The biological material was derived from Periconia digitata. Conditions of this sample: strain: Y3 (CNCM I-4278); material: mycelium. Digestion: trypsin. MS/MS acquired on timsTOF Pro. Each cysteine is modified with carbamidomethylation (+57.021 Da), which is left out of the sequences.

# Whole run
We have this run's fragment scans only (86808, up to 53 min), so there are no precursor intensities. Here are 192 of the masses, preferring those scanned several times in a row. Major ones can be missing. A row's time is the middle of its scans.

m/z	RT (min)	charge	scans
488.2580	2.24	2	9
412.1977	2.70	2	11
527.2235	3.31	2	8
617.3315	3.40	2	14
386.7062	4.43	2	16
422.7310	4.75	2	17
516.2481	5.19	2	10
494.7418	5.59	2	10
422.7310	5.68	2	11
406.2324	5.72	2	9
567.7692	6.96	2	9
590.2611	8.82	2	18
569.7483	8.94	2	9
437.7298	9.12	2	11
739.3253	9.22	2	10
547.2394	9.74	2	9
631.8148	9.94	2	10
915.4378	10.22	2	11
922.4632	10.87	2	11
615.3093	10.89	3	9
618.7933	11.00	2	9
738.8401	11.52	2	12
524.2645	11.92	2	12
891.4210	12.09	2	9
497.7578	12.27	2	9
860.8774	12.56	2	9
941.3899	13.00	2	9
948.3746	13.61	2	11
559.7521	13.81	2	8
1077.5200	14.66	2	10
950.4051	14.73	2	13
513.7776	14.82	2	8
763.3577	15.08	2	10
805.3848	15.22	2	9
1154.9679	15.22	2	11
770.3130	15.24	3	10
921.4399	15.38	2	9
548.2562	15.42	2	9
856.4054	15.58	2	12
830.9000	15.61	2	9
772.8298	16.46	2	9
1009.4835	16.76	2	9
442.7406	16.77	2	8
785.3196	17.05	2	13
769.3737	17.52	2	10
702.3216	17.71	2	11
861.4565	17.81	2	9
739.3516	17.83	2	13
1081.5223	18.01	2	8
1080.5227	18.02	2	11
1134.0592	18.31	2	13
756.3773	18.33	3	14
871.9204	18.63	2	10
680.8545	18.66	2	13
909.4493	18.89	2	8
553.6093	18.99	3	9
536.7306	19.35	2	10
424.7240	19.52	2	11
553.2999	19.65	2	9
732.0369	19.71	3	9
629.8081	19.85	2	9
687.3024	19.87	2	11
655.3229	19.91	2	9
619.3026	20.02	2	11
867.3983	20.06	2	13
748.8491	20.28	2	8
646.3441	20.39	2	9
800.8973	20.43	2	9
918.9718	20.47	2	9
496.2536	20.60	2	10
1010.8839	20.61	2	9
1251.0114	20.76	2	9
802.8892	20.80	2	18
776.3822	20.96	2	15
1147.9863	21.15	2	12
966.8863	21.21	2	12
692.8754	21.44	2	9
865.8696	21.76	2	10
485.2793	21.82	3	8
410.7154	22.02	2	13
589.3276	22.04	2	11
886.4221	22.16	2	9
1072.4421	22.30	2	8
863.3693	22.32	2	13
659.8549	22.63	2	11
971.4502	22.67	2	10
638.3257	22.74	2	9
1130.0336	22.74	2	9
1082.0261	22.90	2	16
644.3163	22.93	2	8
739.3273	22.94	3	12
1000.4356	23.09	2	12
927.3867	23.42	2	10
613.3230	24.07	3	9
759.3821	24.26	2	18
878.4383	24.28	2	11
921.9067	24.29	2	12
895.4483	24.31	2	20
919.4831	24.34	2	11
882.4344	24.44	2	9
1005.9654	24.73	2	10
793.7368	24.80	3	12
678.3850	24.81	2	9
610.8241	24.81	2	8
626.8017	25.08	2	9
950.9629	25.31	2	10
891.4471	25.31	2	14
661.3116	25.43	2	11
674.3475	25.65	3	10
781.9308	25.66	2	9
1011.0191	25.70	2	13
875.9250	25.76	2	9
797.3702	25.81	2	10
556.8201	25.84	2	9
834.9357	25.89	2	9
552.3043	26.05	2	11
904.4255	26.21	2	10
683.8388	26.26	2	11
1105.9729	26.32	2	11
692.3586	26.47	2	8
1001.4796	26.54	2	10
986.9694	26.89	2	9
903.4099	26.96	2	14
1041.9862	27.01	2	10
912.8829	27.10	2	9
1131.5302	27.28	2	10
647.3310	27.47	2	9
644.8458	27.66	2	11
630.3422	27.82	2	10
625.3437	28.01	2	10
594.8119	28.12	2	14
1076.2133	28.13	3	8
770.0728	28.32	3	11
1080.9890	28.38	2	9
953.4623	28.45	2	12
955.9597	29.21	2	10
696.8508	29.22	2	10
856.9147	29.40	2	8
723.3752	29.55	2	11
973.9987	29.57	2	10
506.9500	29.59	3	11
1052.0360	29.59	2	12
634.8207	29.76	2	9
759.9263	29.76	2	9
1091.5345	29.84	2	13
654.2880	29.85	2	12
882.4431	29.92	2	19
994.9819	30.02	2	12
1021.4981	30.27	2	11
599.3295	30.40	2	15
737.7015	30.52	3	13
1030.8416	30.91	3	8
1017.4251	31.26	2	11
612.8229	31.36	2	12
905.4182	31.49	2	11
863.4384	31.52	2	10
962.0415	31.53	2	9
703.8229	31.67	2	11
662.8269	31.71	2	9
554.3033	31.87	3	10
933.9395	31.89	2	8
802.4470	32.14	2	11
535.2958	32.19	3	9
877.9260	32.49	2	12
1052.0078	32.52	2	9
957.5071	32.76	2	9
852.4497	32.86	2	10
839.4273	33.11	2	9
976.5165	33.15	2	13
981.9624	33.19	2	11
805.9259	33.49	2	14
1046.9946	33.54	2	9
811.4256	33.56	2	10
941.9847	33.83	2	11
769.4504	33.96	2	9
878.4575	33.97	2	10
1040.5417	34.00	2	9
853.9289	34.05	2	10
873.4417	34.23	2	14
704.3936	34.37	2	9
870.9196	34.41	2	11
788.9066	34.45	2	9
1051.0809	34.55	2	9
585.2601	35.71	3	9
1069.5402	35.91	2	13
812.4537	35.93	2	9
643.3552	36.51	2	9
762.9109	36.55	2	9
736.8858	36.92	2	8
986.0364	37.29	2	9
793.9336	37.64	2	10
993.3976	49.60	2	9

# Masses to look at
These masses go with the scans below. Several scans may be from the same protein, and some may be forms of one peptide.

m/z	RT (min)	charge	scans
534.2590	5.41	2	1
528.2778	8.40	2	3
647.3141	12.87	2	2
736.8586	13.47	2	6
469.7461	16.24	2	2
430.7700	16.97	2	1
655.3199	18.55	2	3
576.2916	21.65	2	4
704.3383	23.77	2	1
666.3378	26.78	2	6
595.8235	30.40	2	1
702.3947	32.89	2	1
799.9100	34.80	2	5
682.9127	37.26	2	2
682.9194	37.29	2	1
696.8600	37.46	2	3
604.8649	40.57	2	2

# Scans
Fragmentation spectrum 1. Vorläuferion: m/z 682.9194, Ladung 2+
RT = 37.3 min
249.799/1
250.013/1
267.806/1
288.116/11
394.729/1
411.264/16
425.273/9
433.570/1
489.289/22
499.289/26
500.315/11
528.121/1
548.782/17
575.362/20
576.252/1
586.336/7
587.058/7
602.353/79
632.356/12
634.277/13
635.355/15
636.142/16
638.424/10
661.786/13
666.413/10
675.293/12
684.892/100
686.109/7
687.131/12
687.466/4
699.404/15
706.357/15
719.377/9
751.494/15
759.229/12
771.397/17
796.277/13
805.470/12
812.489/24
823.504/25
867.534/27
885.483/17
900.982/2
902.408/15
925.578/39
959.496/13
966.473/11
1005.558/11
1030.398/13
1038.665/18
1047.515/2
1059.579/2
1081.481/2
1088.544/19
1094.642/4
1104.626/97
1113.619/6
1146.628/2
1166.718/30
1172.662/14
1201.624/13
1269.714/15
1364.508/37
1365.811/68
First choice: TPQLLLLSGIGPR
Conf.: 0.90
Labelled peaks:
y5 499.29
y11-NH3²⁺ 575.36
y6 586.34
b6 666.41
y7 699.40
y8 812.49
y9 925.58
y10 1038.67
y11 1166.72

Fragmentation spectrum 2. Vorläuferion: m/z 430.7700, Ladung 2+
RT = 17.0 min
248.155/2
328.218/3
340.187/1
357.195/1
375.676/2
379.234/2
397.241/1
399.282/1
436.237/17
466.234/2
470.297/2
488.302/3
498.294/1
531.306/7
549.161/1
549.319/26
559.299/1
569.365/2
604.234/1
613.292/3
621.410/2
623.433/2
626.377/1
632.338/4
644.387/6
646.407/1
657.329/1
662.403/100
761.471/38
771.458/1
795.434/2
First choice: VVLLTSTK
Conf.: 0.85
Lower-ranked matches: none of these (confidence 0.15)
Labelled peaks:
y4 436.24
y5-H2O 531.31
y5 549.32
y6-H2O 644.39
y6 662.40
y7 761.47

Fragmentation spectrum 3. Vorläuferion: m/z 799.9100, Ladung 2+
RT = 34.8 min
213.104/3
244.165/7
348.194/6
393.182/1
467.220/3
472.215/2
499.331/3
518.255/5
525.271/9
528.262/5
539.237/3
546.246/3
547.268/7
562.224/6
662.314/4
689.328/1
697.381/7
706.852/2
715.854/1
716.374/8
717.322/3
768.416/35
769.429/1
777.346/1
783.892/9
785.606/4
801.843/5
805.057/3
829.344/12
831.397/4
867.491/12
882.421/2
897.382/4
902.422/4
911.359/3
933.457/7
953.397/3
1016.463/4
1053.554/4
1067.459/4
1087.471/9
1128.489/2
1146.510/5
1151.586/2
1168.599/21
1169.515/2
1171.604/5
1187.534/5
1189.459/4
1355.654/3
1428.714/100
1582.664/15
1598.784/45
First choice: GLPYDWVANEPIPK
Conf.: 0.99
Labelled peaks:
y2 244.17
int(DWVA) 472.22
a5 518.26
b5 546.25
int(PYDW) 562.22
y6 697.38
y7 768.42
b7 831.40
y8 867.49
b8 902.42
b9 1016.46
y9 1053.55
b10-NH3 1128.49
y10-NH3 1151.59
y10 1168.60
b12 1355.65
y12 1428.71

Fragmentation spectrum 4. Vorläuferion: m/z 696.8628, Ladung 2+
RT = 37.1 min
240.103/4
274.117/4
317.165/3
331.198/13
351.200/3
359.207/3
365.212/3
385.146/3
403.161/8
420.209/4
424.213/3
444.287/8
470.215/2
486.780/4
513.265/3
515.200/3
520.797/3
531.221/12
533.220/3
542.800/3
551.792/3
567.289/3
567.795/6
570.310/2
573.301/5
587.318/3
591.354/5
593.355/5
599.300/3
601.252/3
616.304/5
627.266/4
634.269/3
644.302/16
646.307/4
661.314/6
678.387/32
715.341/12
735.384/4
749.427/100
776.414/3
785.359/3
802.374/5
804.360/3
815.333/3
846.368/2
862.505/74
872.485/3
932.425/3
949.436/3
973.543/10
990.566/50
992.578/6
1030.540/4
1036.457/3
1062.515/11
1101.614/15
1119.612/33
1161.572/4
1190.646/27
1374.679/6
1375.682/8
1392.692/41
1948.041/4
First choice: AMAEQIASFIVGR
Conf.: 0.99
Labelled peaks:
b3 274.12
b4-H2O 385.15
b4 403.16
y4 444.29
y9-H2O²⁺ 486.78
b5 531.22
y10-NH3²⁺ 551.79
y11-NH3²⁺ 587.32
y5 591.35
a6 616.30
b6-NH3 627.27
b6 644.30
y6 678.39
b7 715.34
y7 749.43
b8-NH3 785.36
b8 802.37
y8 862.51
b9-NH3 932.43
b9 949.44
y9-NH3 973.54
y9 990.57
b10 1062.52
y10-H2O 1101.61
y10 1119.61
b11 1161.57
y11 1190.65

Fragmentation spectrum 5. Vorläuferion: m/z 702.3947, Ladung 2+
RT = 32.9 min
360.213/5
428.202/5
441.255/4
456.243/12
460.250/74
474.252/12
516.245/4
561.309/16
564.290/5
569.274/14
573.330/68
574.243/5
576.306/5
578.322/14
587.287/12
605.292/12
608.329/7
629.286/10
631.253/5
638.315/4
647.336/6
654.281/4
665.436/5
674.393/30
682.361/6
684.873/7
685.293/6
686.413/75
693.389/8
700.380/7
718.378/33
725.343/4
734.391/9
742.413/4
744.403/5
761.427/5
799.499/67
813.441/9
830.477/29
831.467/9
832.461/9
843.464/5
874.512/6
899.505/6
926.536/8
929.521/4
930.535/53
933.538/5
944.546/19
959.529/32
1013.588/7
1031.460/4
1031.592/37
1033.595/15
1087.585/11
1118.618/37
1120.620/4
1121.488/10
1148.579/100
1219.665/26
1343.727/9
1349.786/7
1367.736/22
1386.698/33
First choice: IATSTMLLLPTSR
Conf.: 0.99
Labelled peaks:
b5-H2O 456.24
y4 460.25
b5 474.25
y5 573.33
b6-H2O 587.29
b6 605.29
y6 686.41
prec-H2O²⁺ 693.39
b7 718.38
y7 799.50
b8-H2O 813.44
b8 831.47
b9-H2O 926.54
y8 930.54
b9 944.55
y9-H2O 1013.59
y9 1031.59
y10 1118.62
y11 1219.67

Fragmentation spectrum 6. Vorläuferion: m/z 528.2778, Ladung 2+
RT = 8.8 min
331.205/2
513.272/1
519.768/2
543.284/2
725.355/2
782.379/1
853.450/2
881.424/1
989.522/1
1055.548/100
First choice: ENIRPDGVR
Conf.: 0.85
Lower-ranked matches: none of these (confidence 0.15)
Labelled peaks:
y3 331.21
b4 513.27
prec-NH3²⁺ 519.77
y5 543.28
b6 725.36
b7 782.38
a8 853.45
b8 881.42
prec 1055.55

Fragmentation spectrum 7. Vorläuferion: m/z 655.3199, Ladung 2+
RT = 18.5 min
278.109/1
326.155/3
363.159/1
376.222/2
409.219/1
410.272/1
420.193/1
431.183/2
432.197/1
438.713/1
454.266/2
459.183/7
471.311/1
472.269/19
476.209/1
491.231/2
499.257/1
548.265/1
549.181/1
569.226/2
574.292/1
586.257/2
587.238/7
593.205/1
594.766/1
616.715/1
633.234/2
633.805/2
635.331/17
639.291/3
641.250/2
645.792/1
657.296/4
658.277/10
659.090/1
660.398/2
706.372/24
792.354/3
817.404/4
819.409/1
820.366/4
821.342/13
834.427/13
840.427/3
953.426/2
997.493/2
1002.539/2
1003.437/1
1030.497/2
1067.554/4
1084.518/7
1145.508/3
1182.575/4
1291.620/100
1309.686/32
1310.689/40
First choice: QPSYQAYPLDK
Conf.: 0.99
Labelled peaks:
y4-H2O 454.27
b4-NH3 459.18
y4 472.27
b4 476.21
y8²⁺ 499.26
b5-H2O 586.26
b5-NH3 587.24
y5 635.33
b6-H2O 657.30
b6-NH3 658.28
y6 706.37
y7-NH3 817.40
b7-H2O 820.37
b7-NH3 821.34
y7 834.43
y8 997.49
b9-H2O 1030.50
y9 1084.52
b10-H2O 1145.51

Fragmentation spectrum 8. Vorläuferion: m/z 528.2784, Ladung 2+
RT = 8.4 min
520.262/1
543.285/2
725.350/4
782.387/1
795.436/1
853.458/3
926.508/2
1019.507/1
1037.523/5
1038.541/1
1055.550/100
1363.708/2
The same precursor as scan 6 and at about the same time. Shared peaks include scan 6's b6, b7 and y5.
First choice: ENIRPDGVR
Conf.: 0.90
Labelled peaks:
y5 543.29
b6 725.35
b7 782.39
y7-NH3 795.44
y8 926.51

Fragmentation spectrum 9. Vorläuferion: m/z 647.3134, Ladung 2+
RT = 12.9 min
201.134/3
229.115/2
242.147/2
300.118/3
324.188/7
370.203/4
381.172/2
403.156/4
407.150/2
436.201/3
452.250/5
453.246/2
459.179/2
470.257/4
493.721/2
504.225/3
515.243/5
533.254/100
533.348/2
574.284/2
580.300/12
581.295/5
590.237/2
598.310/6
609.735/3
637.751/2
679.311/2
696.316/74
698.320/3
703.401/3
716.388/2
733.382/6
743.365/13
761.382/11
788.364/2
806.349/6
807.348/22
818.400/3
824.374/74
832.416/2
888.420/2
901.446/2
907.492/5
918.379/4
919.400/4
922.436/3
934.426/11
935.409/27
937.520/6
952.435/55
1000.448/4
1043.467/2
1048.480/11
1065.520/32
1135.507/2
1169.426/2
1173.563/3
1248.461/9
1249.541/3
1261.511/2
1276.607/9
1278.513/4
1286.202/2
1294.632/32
First choice: EVIQQYPSDSK
Conf.: 0.99
Labelled peaks:
b2 229.12
int(IQ) 242.15
int(PSD) 300.12
b3-H2O 324.19
y4 436.20
b4-H2O 452.25
b4 470.26
y5-H2O 515.24
y5 533.25
y10-NH3²⁺ 574.28
b5-H2O 580.30
b5-NH3 581.30
b5 598.31
y6 696.32
a6 733.38
b6-H2O 743.37
b6 761.38
y7-H2O 806.35
y7-NH3 807.35
y7 824.37
y8-H2O 934.43
y8-NH3 935.41
y8 952.44
b9-NH3 1043.47
y9-NH3 1048.48
y9 1065.52

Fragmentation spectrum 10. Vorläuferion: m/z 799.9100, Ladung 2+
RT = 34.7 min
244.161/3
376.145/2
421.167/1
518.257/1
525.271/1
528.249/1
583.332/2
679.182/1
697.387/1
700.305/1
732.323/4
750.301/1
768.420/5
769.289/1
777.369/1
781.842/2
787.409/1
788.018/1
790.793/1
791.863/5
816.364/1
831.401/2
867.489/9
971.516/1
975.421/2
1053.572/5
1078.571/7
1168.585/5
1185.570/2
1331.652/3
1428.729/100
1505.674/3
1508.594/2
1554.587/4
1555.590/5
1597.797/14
Same precursor as scan 3 and at about the same time. Recurring here: scan 3's b7, y2, y6, y7, y8, y9, y10 and y12.
First choice: GLPYDWVANEPIPK
Conf.: 0.99
Labelled peaks:
y2 244.16
int(PYD) 376.15
b5-H2O 528.25
y5 583.33
y6 697.39
b6 732.32
y7 768.42
b7 831.40
y8 867.49
y9 1053.57
y10 1168.59
y11 1331.65
y12 1428.73

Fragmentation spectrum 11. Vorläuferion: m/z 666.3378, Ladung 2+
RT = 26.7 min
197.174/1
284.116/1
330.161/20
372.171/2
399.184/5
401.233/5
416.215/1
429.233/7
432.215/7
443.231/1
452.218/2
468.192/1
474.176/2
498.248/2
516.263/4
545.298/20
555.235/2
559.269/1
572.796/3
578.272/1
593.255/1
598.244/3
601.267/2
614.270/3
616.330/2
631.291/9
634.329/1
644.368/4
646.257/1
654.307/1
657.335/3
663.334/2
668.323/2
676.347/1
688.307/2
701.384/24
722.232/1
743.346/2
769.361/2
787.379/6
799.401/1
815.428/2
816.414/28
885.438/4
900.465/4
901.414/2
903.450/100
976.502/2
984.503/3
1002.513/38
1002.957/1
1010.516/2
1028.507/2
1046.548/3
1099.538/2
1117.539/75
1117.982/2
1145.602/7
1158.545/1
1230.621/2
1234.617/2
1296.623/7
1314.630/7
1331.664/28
First choice: TLDVSDGVLQER
Conf.: 0.99
Labelled peaks:
b3 330.16
a4 401.23
b4 429.23
y3 432.22
y8-H2O²⁺ 443.23
y8²⁺ 452.22
b5-H2O 498.25
b5 516.26
y4 545.30
y10²⁺ 559.27
b6 631.29
y5 644.37
prec-H2O²⁺ 657.34
b7 688.31
y6 701.38
b8-H2O 769.36
b8 787.38
y7-NH3 799.40
y7 816.41
y8-H2O 885.44
b9 900.47
y8 903.45
y9-H2O 984.50
y9 1002.51
b10-H2O 1010.52
b10 1028.51
y10-H2O 1099.54
y10 1117.54
y11 1230.62
prec 1331.66

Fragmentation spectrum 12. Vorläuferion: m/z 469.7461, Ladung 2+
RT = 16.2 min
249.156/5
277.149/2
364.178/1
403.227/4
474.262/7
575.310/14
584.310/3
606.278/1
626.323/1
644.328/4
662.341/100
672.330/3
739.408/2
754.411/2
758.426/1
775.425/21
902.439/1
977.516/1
First choice: YLSTALDR
Conf.: 0.99
Labelled peaks:
a2 249.16
b2 277.15
y3 403.23
y4 474.26
y5 575.31
y6-H2O 644.33
y6 662.34
y7 775.43

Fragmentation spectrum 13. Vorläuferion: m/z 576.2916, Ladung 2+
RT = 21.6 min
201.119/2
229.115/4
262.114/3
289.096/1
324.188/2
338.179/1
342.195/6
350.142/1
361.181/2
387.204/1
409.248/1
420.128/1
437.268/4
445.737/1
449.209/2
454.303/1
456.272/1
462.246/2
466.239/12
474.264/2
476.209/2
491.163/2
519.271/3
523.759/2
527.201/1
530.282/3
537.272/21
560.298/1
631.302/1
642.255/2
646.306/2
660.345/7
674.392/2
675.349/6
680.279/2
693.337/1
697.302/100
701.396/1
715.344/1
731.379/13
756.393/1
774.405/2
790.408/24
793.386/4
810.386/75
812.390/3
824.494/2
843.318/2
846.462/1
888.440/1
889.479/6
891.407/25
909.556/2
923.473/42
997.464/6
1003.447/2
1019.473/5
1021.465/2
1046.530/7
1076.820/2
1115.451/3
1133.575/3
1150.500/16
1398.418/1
First choice: EVIICAGAYR
Conf.: 0.99
Labelled peaks:
a2 201.12
b2 229.12
int(CAG) 289.10
b3-H2O 324.19
y2 338.18
b3 342.20
int(IIC) 387.20
b4-H2O 437.27
y4-NH3 449.21
y8²⁺ 462.25
y4 466.24
y5 537.27
y6-NH3 680.28
y6 697.30
y7 810.39
y8 923.47

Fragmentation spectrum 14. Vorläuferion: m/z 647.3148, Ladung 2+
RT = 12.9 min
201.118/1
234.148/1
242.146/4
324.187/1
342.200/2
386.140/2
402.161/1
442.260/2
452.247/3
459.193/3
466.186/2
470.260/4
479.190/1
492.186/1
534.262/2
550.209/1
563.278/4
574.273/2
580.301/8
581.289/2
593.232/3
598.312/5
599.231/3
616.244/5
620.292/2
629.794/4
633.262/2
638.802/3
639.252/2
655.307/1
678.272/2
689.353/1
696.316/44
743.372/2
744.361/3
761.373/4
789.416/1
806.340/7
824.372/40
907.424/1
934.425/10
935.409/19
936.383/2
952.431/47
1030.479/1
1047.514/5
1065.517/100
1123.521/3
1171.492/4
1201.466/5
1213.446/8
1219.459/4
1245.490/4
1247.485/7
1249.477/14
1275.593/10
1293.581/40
Same precursor as scan 9 and at about the same time. The peaks in common include that scan's b4, b5, b6, y6, y7, y8 and y9.
First choice: EVIQQYPSDSK
Conf.: 0.99
Labelled peaks:
y2 234.15
int(IQ) 242.15
b3-H2O 324.19
b3 342.20
a4 442.26
b4-H2O 452.25
b4 470.26
y10-NH3²⁺ 574.27
b5-H2O 580.30
b5-NH3 581.29
b5 598.31
prec-NH3²⁺ 638.80
y6 696.32
b6-H2O 743.37
b6-NH3 744.36
b6 761.37
y7 824.37
y8-H2O 934.43
y8-NH3 935.41
y8 952.43
y9-H2O 1047.51
y9 1065.52

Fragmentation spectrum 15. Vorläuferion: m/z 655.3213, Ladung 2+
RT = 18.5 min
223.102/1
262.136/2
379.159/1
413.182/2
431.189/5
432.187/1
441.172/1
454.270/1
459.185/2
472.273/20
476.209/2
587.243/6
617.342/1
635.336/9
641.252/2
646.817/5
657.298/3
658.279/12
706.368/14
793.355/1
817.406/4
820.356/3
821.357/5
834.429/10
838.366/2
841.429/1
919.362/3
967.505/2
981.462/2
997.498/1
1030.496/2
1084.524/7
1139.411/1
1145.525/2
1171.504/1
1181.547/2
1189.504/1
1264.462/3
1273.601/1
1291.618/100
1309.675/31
Same precursor as scan 7 and at about the same time. Recurring here: that scan's b4, y4, y5, y6, y7, y8 and y9.
First choice: QPSYQAYPLDK
Conf.: 0.99
Labelled peaks:
y2 262.14
int(SYQ) 379.16
b4-NH3 459.19
y4 472.27
b4 476.21
b5-NH3 587.24
y5 635.34
b6-H2O 657.30
b6-NH3 658.28
y6 706.37
y7-NH3 817.41
b7-H2O 820.36
y7 834.43
b7 838.37
y8 997.50
b9-H2O 1030.50
y9 1084.52
b10-H2O 1145.53

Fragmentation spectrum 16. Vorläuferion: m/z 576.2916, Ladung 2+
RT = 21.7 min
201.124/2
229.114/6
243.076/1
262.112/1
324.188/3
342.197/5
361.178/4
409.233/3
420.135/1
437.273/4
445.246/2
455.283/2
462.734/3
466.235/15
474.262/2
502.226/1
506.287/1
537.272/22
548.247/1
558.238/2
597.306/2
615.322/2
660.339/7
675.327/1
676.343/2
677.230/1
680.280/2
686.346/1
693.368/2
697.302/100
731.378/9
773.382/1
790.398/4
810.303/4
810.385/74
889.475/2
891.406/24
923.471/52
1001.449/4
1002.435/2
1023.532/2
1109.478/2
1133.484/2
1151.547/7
Same precursor as scan 13 and at about the same time. Shared peaks include that scan's b2, b3, y4, y5, y6, y7 and y8.
First choice: EVIICAGAYR
Conf.: 0.99
Labelled peaks:
a2 201.12
b2 229.11
b3-H2O 324.19
b3 342.20
b4-H2O 437.27
b4 455.28
y4 466.24
y5 537.27
b5-H2O 597.31
y6-NH3 680.28
b6 686.35
y6 697.30
y7 810.39
y8 923.47

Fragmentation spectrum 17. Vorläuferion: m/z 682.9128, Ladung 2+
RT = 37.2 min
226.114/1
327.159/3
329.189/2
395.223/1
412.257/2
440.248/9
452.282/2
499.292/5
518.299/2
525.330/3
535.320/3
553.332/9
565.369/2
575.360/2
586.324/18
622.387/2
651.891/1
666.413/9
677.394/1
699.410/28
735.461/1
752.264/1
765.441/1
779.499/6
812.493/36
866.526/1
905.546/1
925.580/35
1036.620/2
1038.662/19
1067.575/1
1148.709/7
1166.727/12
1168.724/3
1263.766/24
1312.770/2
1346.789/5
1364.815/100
The same precursor as scan 1 and at about the same time. The peaks in common include scan 1's b6, y5, y6, y7, y8, y9, y10 and y11.
First choice: TPQLLLLSGIGPR
Conf.: 0.99
Labelled peaks:
b3 327.16
y3 329.19
b4 440.25
int(PQLL) 452.28
y5 499.29
b5-H2O 535.32
b5 553.33
int(PQLLL) 565.37
y6 586.32
b6 666.41
y7 699.41
b7 779.50
y8 812.49
b8 866.53
b9-H2O 905.55
y9 925.58
b10 1036.62
y10 1038.66
y11-H2O 1148.71
y11 1166.73
y12 1263.77
prec 1364.82

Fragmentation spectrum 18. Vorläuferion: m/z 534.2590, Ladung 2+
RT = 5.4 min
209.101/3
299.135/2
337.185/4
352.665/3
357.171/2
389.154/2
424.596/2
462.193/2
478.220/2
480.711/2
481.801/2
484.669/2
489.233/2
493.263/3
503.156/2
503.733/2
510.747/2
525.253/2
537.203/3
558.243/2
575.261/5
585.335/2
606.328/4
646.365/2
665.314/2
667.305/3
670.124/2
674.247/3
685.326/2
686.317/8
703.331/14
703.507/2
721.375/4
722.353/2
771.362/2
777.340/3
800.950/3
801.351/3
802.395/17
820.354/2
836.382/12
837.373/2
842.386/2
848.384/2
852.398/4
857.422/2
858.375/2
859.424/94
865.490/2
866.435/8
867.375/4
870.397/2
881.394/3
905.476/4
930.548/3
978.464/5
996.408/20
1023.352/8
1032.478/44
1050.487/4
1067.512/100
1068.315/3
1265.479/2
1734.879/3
First choice: AHGVQLDDGR
Conf.: 0.99
Labelled peaks:
b2 209.10
b7-NH3²⁺ 352.67
int(QLD) 357.17
y4 462.19
prec-H2O²⁺ 525.25
y5-NH3 558.24
b6 606.33
y6-H2O 685.33
y6-NH3 686.32
y6 703.33
b7 721.38
y7 802.40
b8 836.38
y8-NH3 842.39
y8 859.42
y9-H2O 978.46
prec 1067.51

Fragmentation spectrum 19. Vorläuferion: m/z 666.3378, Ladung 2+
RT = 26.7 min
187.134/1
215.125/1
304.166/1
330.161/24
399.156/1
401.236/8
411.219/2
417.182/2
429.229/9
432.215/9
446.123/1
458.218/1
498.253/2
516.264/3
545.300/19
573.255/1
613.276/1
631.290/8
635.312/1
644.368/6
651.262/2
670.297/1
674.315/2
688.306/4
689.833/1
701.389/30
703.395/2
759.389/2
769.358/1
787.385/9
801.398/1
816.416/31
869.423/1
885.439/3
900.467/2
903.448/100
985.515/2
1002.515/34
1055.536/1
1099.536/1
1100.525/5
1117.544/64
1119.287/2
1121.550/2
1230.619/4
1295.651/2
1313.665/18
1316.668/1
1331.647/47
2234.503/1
The same precursor as scan 11 and at about the same time. Recurring here: scan 11's y4, y5, y6, y7, y8, y9, y10 and y11.
First choice: TLDVSDGVLQER
Conf.: 0.99
Labelled peaks:
b3 330.16
a4 401.24
b4-H2O 411.22
b4 429.23
y3 432.22
b5-H2O 498.25
b5 516.26
y4 545.30
b6-H2O 613.28
b6 631.29
y5 644.37
b7-H2O 670.30
b7 688.31
y6 701.39
a8 759.39
b8-H2O 769.36
b8 787.39
y7 816.42
y8-H2O 885.44
b9 900.47
y8 903.45
y9 1002.52
y10-H2O 1099.54
y10-NH3 1100.53
y10 1117.54
y11 1230.62

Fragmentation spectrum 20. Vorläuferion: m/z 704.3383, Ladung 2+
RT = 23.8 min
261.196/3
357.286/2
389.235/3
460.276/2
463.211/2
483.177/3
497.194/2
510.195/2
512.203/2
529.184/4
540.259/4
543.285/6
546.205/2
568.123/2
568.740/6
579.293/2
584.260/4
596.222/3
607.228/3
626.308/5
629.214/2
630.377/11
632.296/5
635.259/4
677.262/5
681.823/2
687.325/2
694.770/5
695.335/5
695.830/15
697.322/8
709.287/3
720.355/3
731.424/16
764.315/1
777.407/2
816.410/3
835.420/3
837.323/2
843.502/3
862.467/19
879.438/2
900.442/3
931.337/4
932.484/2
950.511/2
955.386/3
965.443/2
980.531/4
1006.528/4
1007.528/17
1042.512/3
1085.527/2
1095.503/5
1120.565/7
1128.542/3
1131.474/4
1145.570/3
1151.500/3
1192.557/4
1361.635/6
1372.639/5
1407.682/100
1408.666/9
First choice: TGENGSMTGLAELK
Conf.: 0.99
Labelled peaks:
y3 389.24
y4 460.28
b6-NH3 529.18
b6 546.21
y6 630.38
b7 677.26
prec-H2O²⁺ 695.34
prec-NH3²⁺ 695.83
y7 731.42
y8 862.47
y9-NH3 932.48
y10 1006.53
y11 1120.57
b12-NH3 1131.47
prec 1407.68

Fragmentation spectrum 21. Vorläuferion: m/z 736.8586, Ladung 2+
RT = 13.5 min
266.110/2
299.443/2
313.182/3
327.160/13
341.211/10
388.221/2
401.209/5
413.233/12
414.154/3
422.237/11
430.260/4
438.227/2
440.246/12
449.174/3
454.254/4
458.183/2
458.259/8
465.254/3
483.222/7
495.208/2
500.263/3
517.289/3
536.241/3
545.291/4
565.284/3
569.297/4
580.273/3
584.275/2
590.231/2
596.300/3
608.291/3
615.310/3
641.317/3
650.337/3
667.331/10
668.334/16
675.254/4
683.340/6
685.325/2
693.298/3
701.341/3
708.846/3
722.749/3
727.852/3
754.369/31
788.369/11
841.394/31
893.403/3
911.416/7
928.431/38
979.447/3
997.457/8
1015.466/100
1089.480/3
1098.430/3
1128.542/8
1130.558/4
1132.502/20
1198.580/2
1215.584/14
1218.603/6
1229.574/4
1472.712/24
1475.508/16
First choice: GTVSLSSSSPNDPPK
Conf.: 0.99
Labelled peaks:
b4-H2O 327.16
y3 341.21
a5 430.26
y4-H2O 438.23
b5-H2O 440.25
b5 458.26
b6 545.29
y12²⁺ 608.29
y6 667.33
b8-H2O 701.34
prec-H2O²⁺ 727.85
y7 754.37
b9-H2O 788.37
y8 841.39
y9-NH3 911.42
y9 928.43
y10-H2O 997.46
y10 1015.47
y11 1128.54
b12 1132.50
y12 1215.58
b13 1229.57
prec 1472.71

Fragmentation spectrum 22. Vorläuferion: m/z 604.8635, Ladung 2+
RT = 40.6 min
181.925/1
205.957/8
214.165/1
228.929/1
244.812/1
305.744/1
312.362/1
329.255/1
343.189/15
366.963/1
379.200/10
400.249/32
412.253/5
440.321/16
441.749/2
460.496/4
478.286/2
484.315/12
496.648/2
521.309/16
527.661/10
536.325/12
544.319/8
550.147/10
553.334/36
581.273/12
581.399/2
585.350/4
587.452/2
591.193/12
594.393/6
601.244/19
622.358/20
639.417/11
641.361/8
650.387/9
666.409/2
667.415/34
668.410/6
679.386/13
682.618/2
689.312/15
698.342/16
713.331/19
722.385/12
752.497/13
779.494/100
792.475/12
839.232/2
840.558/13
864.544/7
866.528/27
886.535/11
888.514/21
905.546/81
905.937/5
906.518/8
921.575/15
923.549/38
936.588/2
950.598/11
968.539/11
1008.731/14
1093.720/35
First choice: TPQLLLLSGIGP
Conf.: 0.45
Lower-ranked matches: none of these (confidence 0.55)
Labelled peaks:
y4 343.19
b5 553.33
b6 666.41
b7 779.49
y9-H2O 864.54
b8 866.53
b9-H2O 905.55
b9-NH3 906.52
b9 923.55

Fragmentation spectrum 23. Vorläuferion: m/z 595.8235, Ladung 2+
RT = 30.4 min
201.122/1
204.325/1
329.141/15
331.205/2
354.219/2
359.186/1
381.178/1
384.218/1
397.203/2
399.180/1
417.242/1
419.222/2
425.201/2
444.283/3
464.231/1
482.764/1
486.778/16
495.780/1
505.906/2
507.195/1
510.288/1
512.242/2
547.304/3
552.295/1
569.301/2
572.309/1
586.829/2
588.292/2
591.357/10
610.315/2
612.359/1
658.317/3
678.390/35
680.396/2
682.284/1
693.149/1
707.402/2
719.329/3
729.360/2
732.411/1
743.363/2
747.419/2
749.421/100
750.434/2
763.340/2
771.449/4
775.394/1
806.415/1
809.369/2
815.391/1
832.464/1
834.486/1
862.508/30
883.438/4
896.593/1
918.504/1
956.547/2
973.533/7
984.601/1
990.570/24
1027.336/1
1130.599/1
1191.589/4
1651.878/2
Relative to scan 4, the neutral mass is about 202.08 Da lighter. The peaks in common include that scan's y4, y5, y6, y7, y8 and y9. Moved by the same mass: scan 4's b5 to 329.14 (b3 here).
First choice: AEQIASFIVGR
Conf.: 0.99
Labelled peaks:
b3 329.14
y3 331.21
b4-NH3 425.20
y4 444.28
y9-H2O²⁺ 486.78
y9²⁺ 495.78
prec-H2O²⁺ 586.83
y5 591.36
y6 678.39
b7-H2O 729.36
y7-NH3 732.41
y7 749.42
y8 862.51
y9-NH3 973.53
y9 990.57

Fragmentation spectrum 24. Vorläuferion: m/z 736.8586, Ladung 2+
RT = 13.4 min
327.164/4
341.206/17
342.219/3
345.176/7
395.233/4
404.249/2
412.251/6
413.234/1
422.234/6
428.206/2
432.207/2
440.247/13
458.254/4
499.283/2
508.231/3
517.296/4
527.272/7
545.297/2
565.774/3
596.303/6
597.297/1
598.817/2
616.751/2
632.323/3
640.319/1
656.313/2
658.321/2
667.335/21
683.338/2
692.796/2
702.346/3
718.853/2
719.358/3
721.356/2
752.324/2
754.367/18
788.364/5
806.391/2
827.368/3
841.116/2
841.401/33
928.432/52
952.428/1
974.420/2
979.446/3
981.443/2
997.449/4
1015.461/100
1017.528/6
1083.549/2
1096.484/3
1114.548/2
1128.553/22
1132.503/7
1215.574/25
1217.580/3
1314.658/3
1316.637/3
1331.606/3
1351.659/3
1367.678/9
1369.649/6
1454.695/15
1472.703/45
The same precursor as scan 21 and at about the same time. Shared peaks include that scan's b12, y6, y7, y8, y9, y10, y11 and y12.
First choice: GTVSLSSSSPNDPPK
Conf.: 0.99
Labelled peaks:
b4-H2O 327.16
b4 345.18
b5-H2O 440.25
b5 458.25
y10²⁺ 508.23
a6 517.30
b6-H2O 527.27
b6 545.30
b7 632.32
y6 667.34
b8 719.36
y7 754.37
b9-H2O 788.36
b9 806.39
y8 841.40
y9 928.43
y10-H2O 997.45
y10 1015.46
y11 1128.55
b12 1132.50
y12 1215.57
y13 1314.66

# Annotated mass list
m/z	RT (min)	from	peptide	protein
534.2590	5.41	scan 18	AHGVQLDDGR	Glucose-methanol-choline oxidoreductase N-terminal domain-containing protein (A0A9W4U8Q6)
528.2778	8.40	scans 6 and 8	ENIRPDGVR	Glucose-methanol-choline oxidoreductase N-terminal domain-containing protein (A0A9W4U8Q6)
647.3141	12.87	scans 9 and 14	EVIQQYPSDSK	Glucose-methanol-choline oxidoreductase N-terminal domain-containing protein (A0A9W4U8Q6)
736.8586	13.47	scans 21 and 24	GTVSLSSSSPNDPPK	Glucose-methanol-choline oxidoreductase N-terminal domain-containing protein (A0A9W4U8Q6)
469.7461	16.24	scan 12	YLSTALDR	Glucose-methanol-choline oxidoreductase N-terminal domain-containing protein (A0A9W4U8Q6)
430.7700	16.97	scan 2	VVLLTSTK	Glucose-methanol-choline oxidoreductase N-terminal domain-containing protein (A0A9W4U8Q6)
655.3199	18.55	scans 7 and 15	QPSYQAYPLDK	Glucose-methanol-choline oxidoreductase N-terminal domain-containing protein (A0A9W4U8Q6)
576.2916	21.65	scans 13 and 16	EVIICAGAYR	Glucose-methanol-choline oxidoreductase N-terminal domain-containing protein (A0A9W4U8Q6)
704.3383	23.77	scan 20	TGENGSMTGLAELK	Glucose-methanol-choline oxidoreductase N-terminal domain-containing protein (A0A9W4U8Q6)
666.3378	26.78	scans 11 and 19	TLDVSDGVLQER	Glucose-methanol-choline oxidoreductase N-terminal domain-containing protein (A0A9W4U8Q6)
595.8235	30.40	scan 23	AEQIASFIVGR	Glucose-methanol-choline oxidoreductase N-terminal domain-containing protein (A0A9W4U8Q6)
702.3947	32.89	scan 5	IATSTMLLLPTSR	Glucose-methanol-choline oxidoreductase N-terminal domain-containing protein (A0A9W4U8Q6)
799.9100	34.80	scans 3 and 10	GLPYDWVANEPIPK	Glucose-methanol-choline oxidoreductase N-terminal domain-containing protein (A0A9W4U8Q6)
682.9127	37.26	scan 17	TPQLLLLSGIGPR	Glucose-methanol-choline oxidoreductase N-terminal domain-containing protein (A0A9W4U8Q6)
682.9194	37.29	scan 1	TPQLLLLSGIGPR	Glucose-methanol-choline oxidoreductase N-terminal domain-containing protein (A0A9W4U8Q6)
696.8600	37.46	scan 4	AMAEQIASFIVGR	Glucose-methanol-choline oxidoreductase N-terminal domain-containing protein (A0A9W4U8Q6)
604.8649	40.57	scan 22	TPQLLLLSGIGP (only a guess)	Glucose-methanol-choline oxidoreductase N-terminal domain-containing protein (A0A9W4U8Q6), if the peptide is right

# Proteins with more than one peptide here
- Scans 1, 2, 3, 4, 5, 6, 7, 8, 9, 10, 11, 12, 13, 14, 15, 16, 17, 18, 19, 20, 21, 23 and 24: 15 peptides of Glucose-methanol-choline oxidoreductase N-terminal domain-containing protein (PDIGIT_LOCUS3265, A0A9W4U8Q6). These scans cover residues 166-207, 218-227, 234-256, 311-335, 363-390, 395-402, 444-455 and 510-522 of its 523 residues. Scan 22 may belong here too.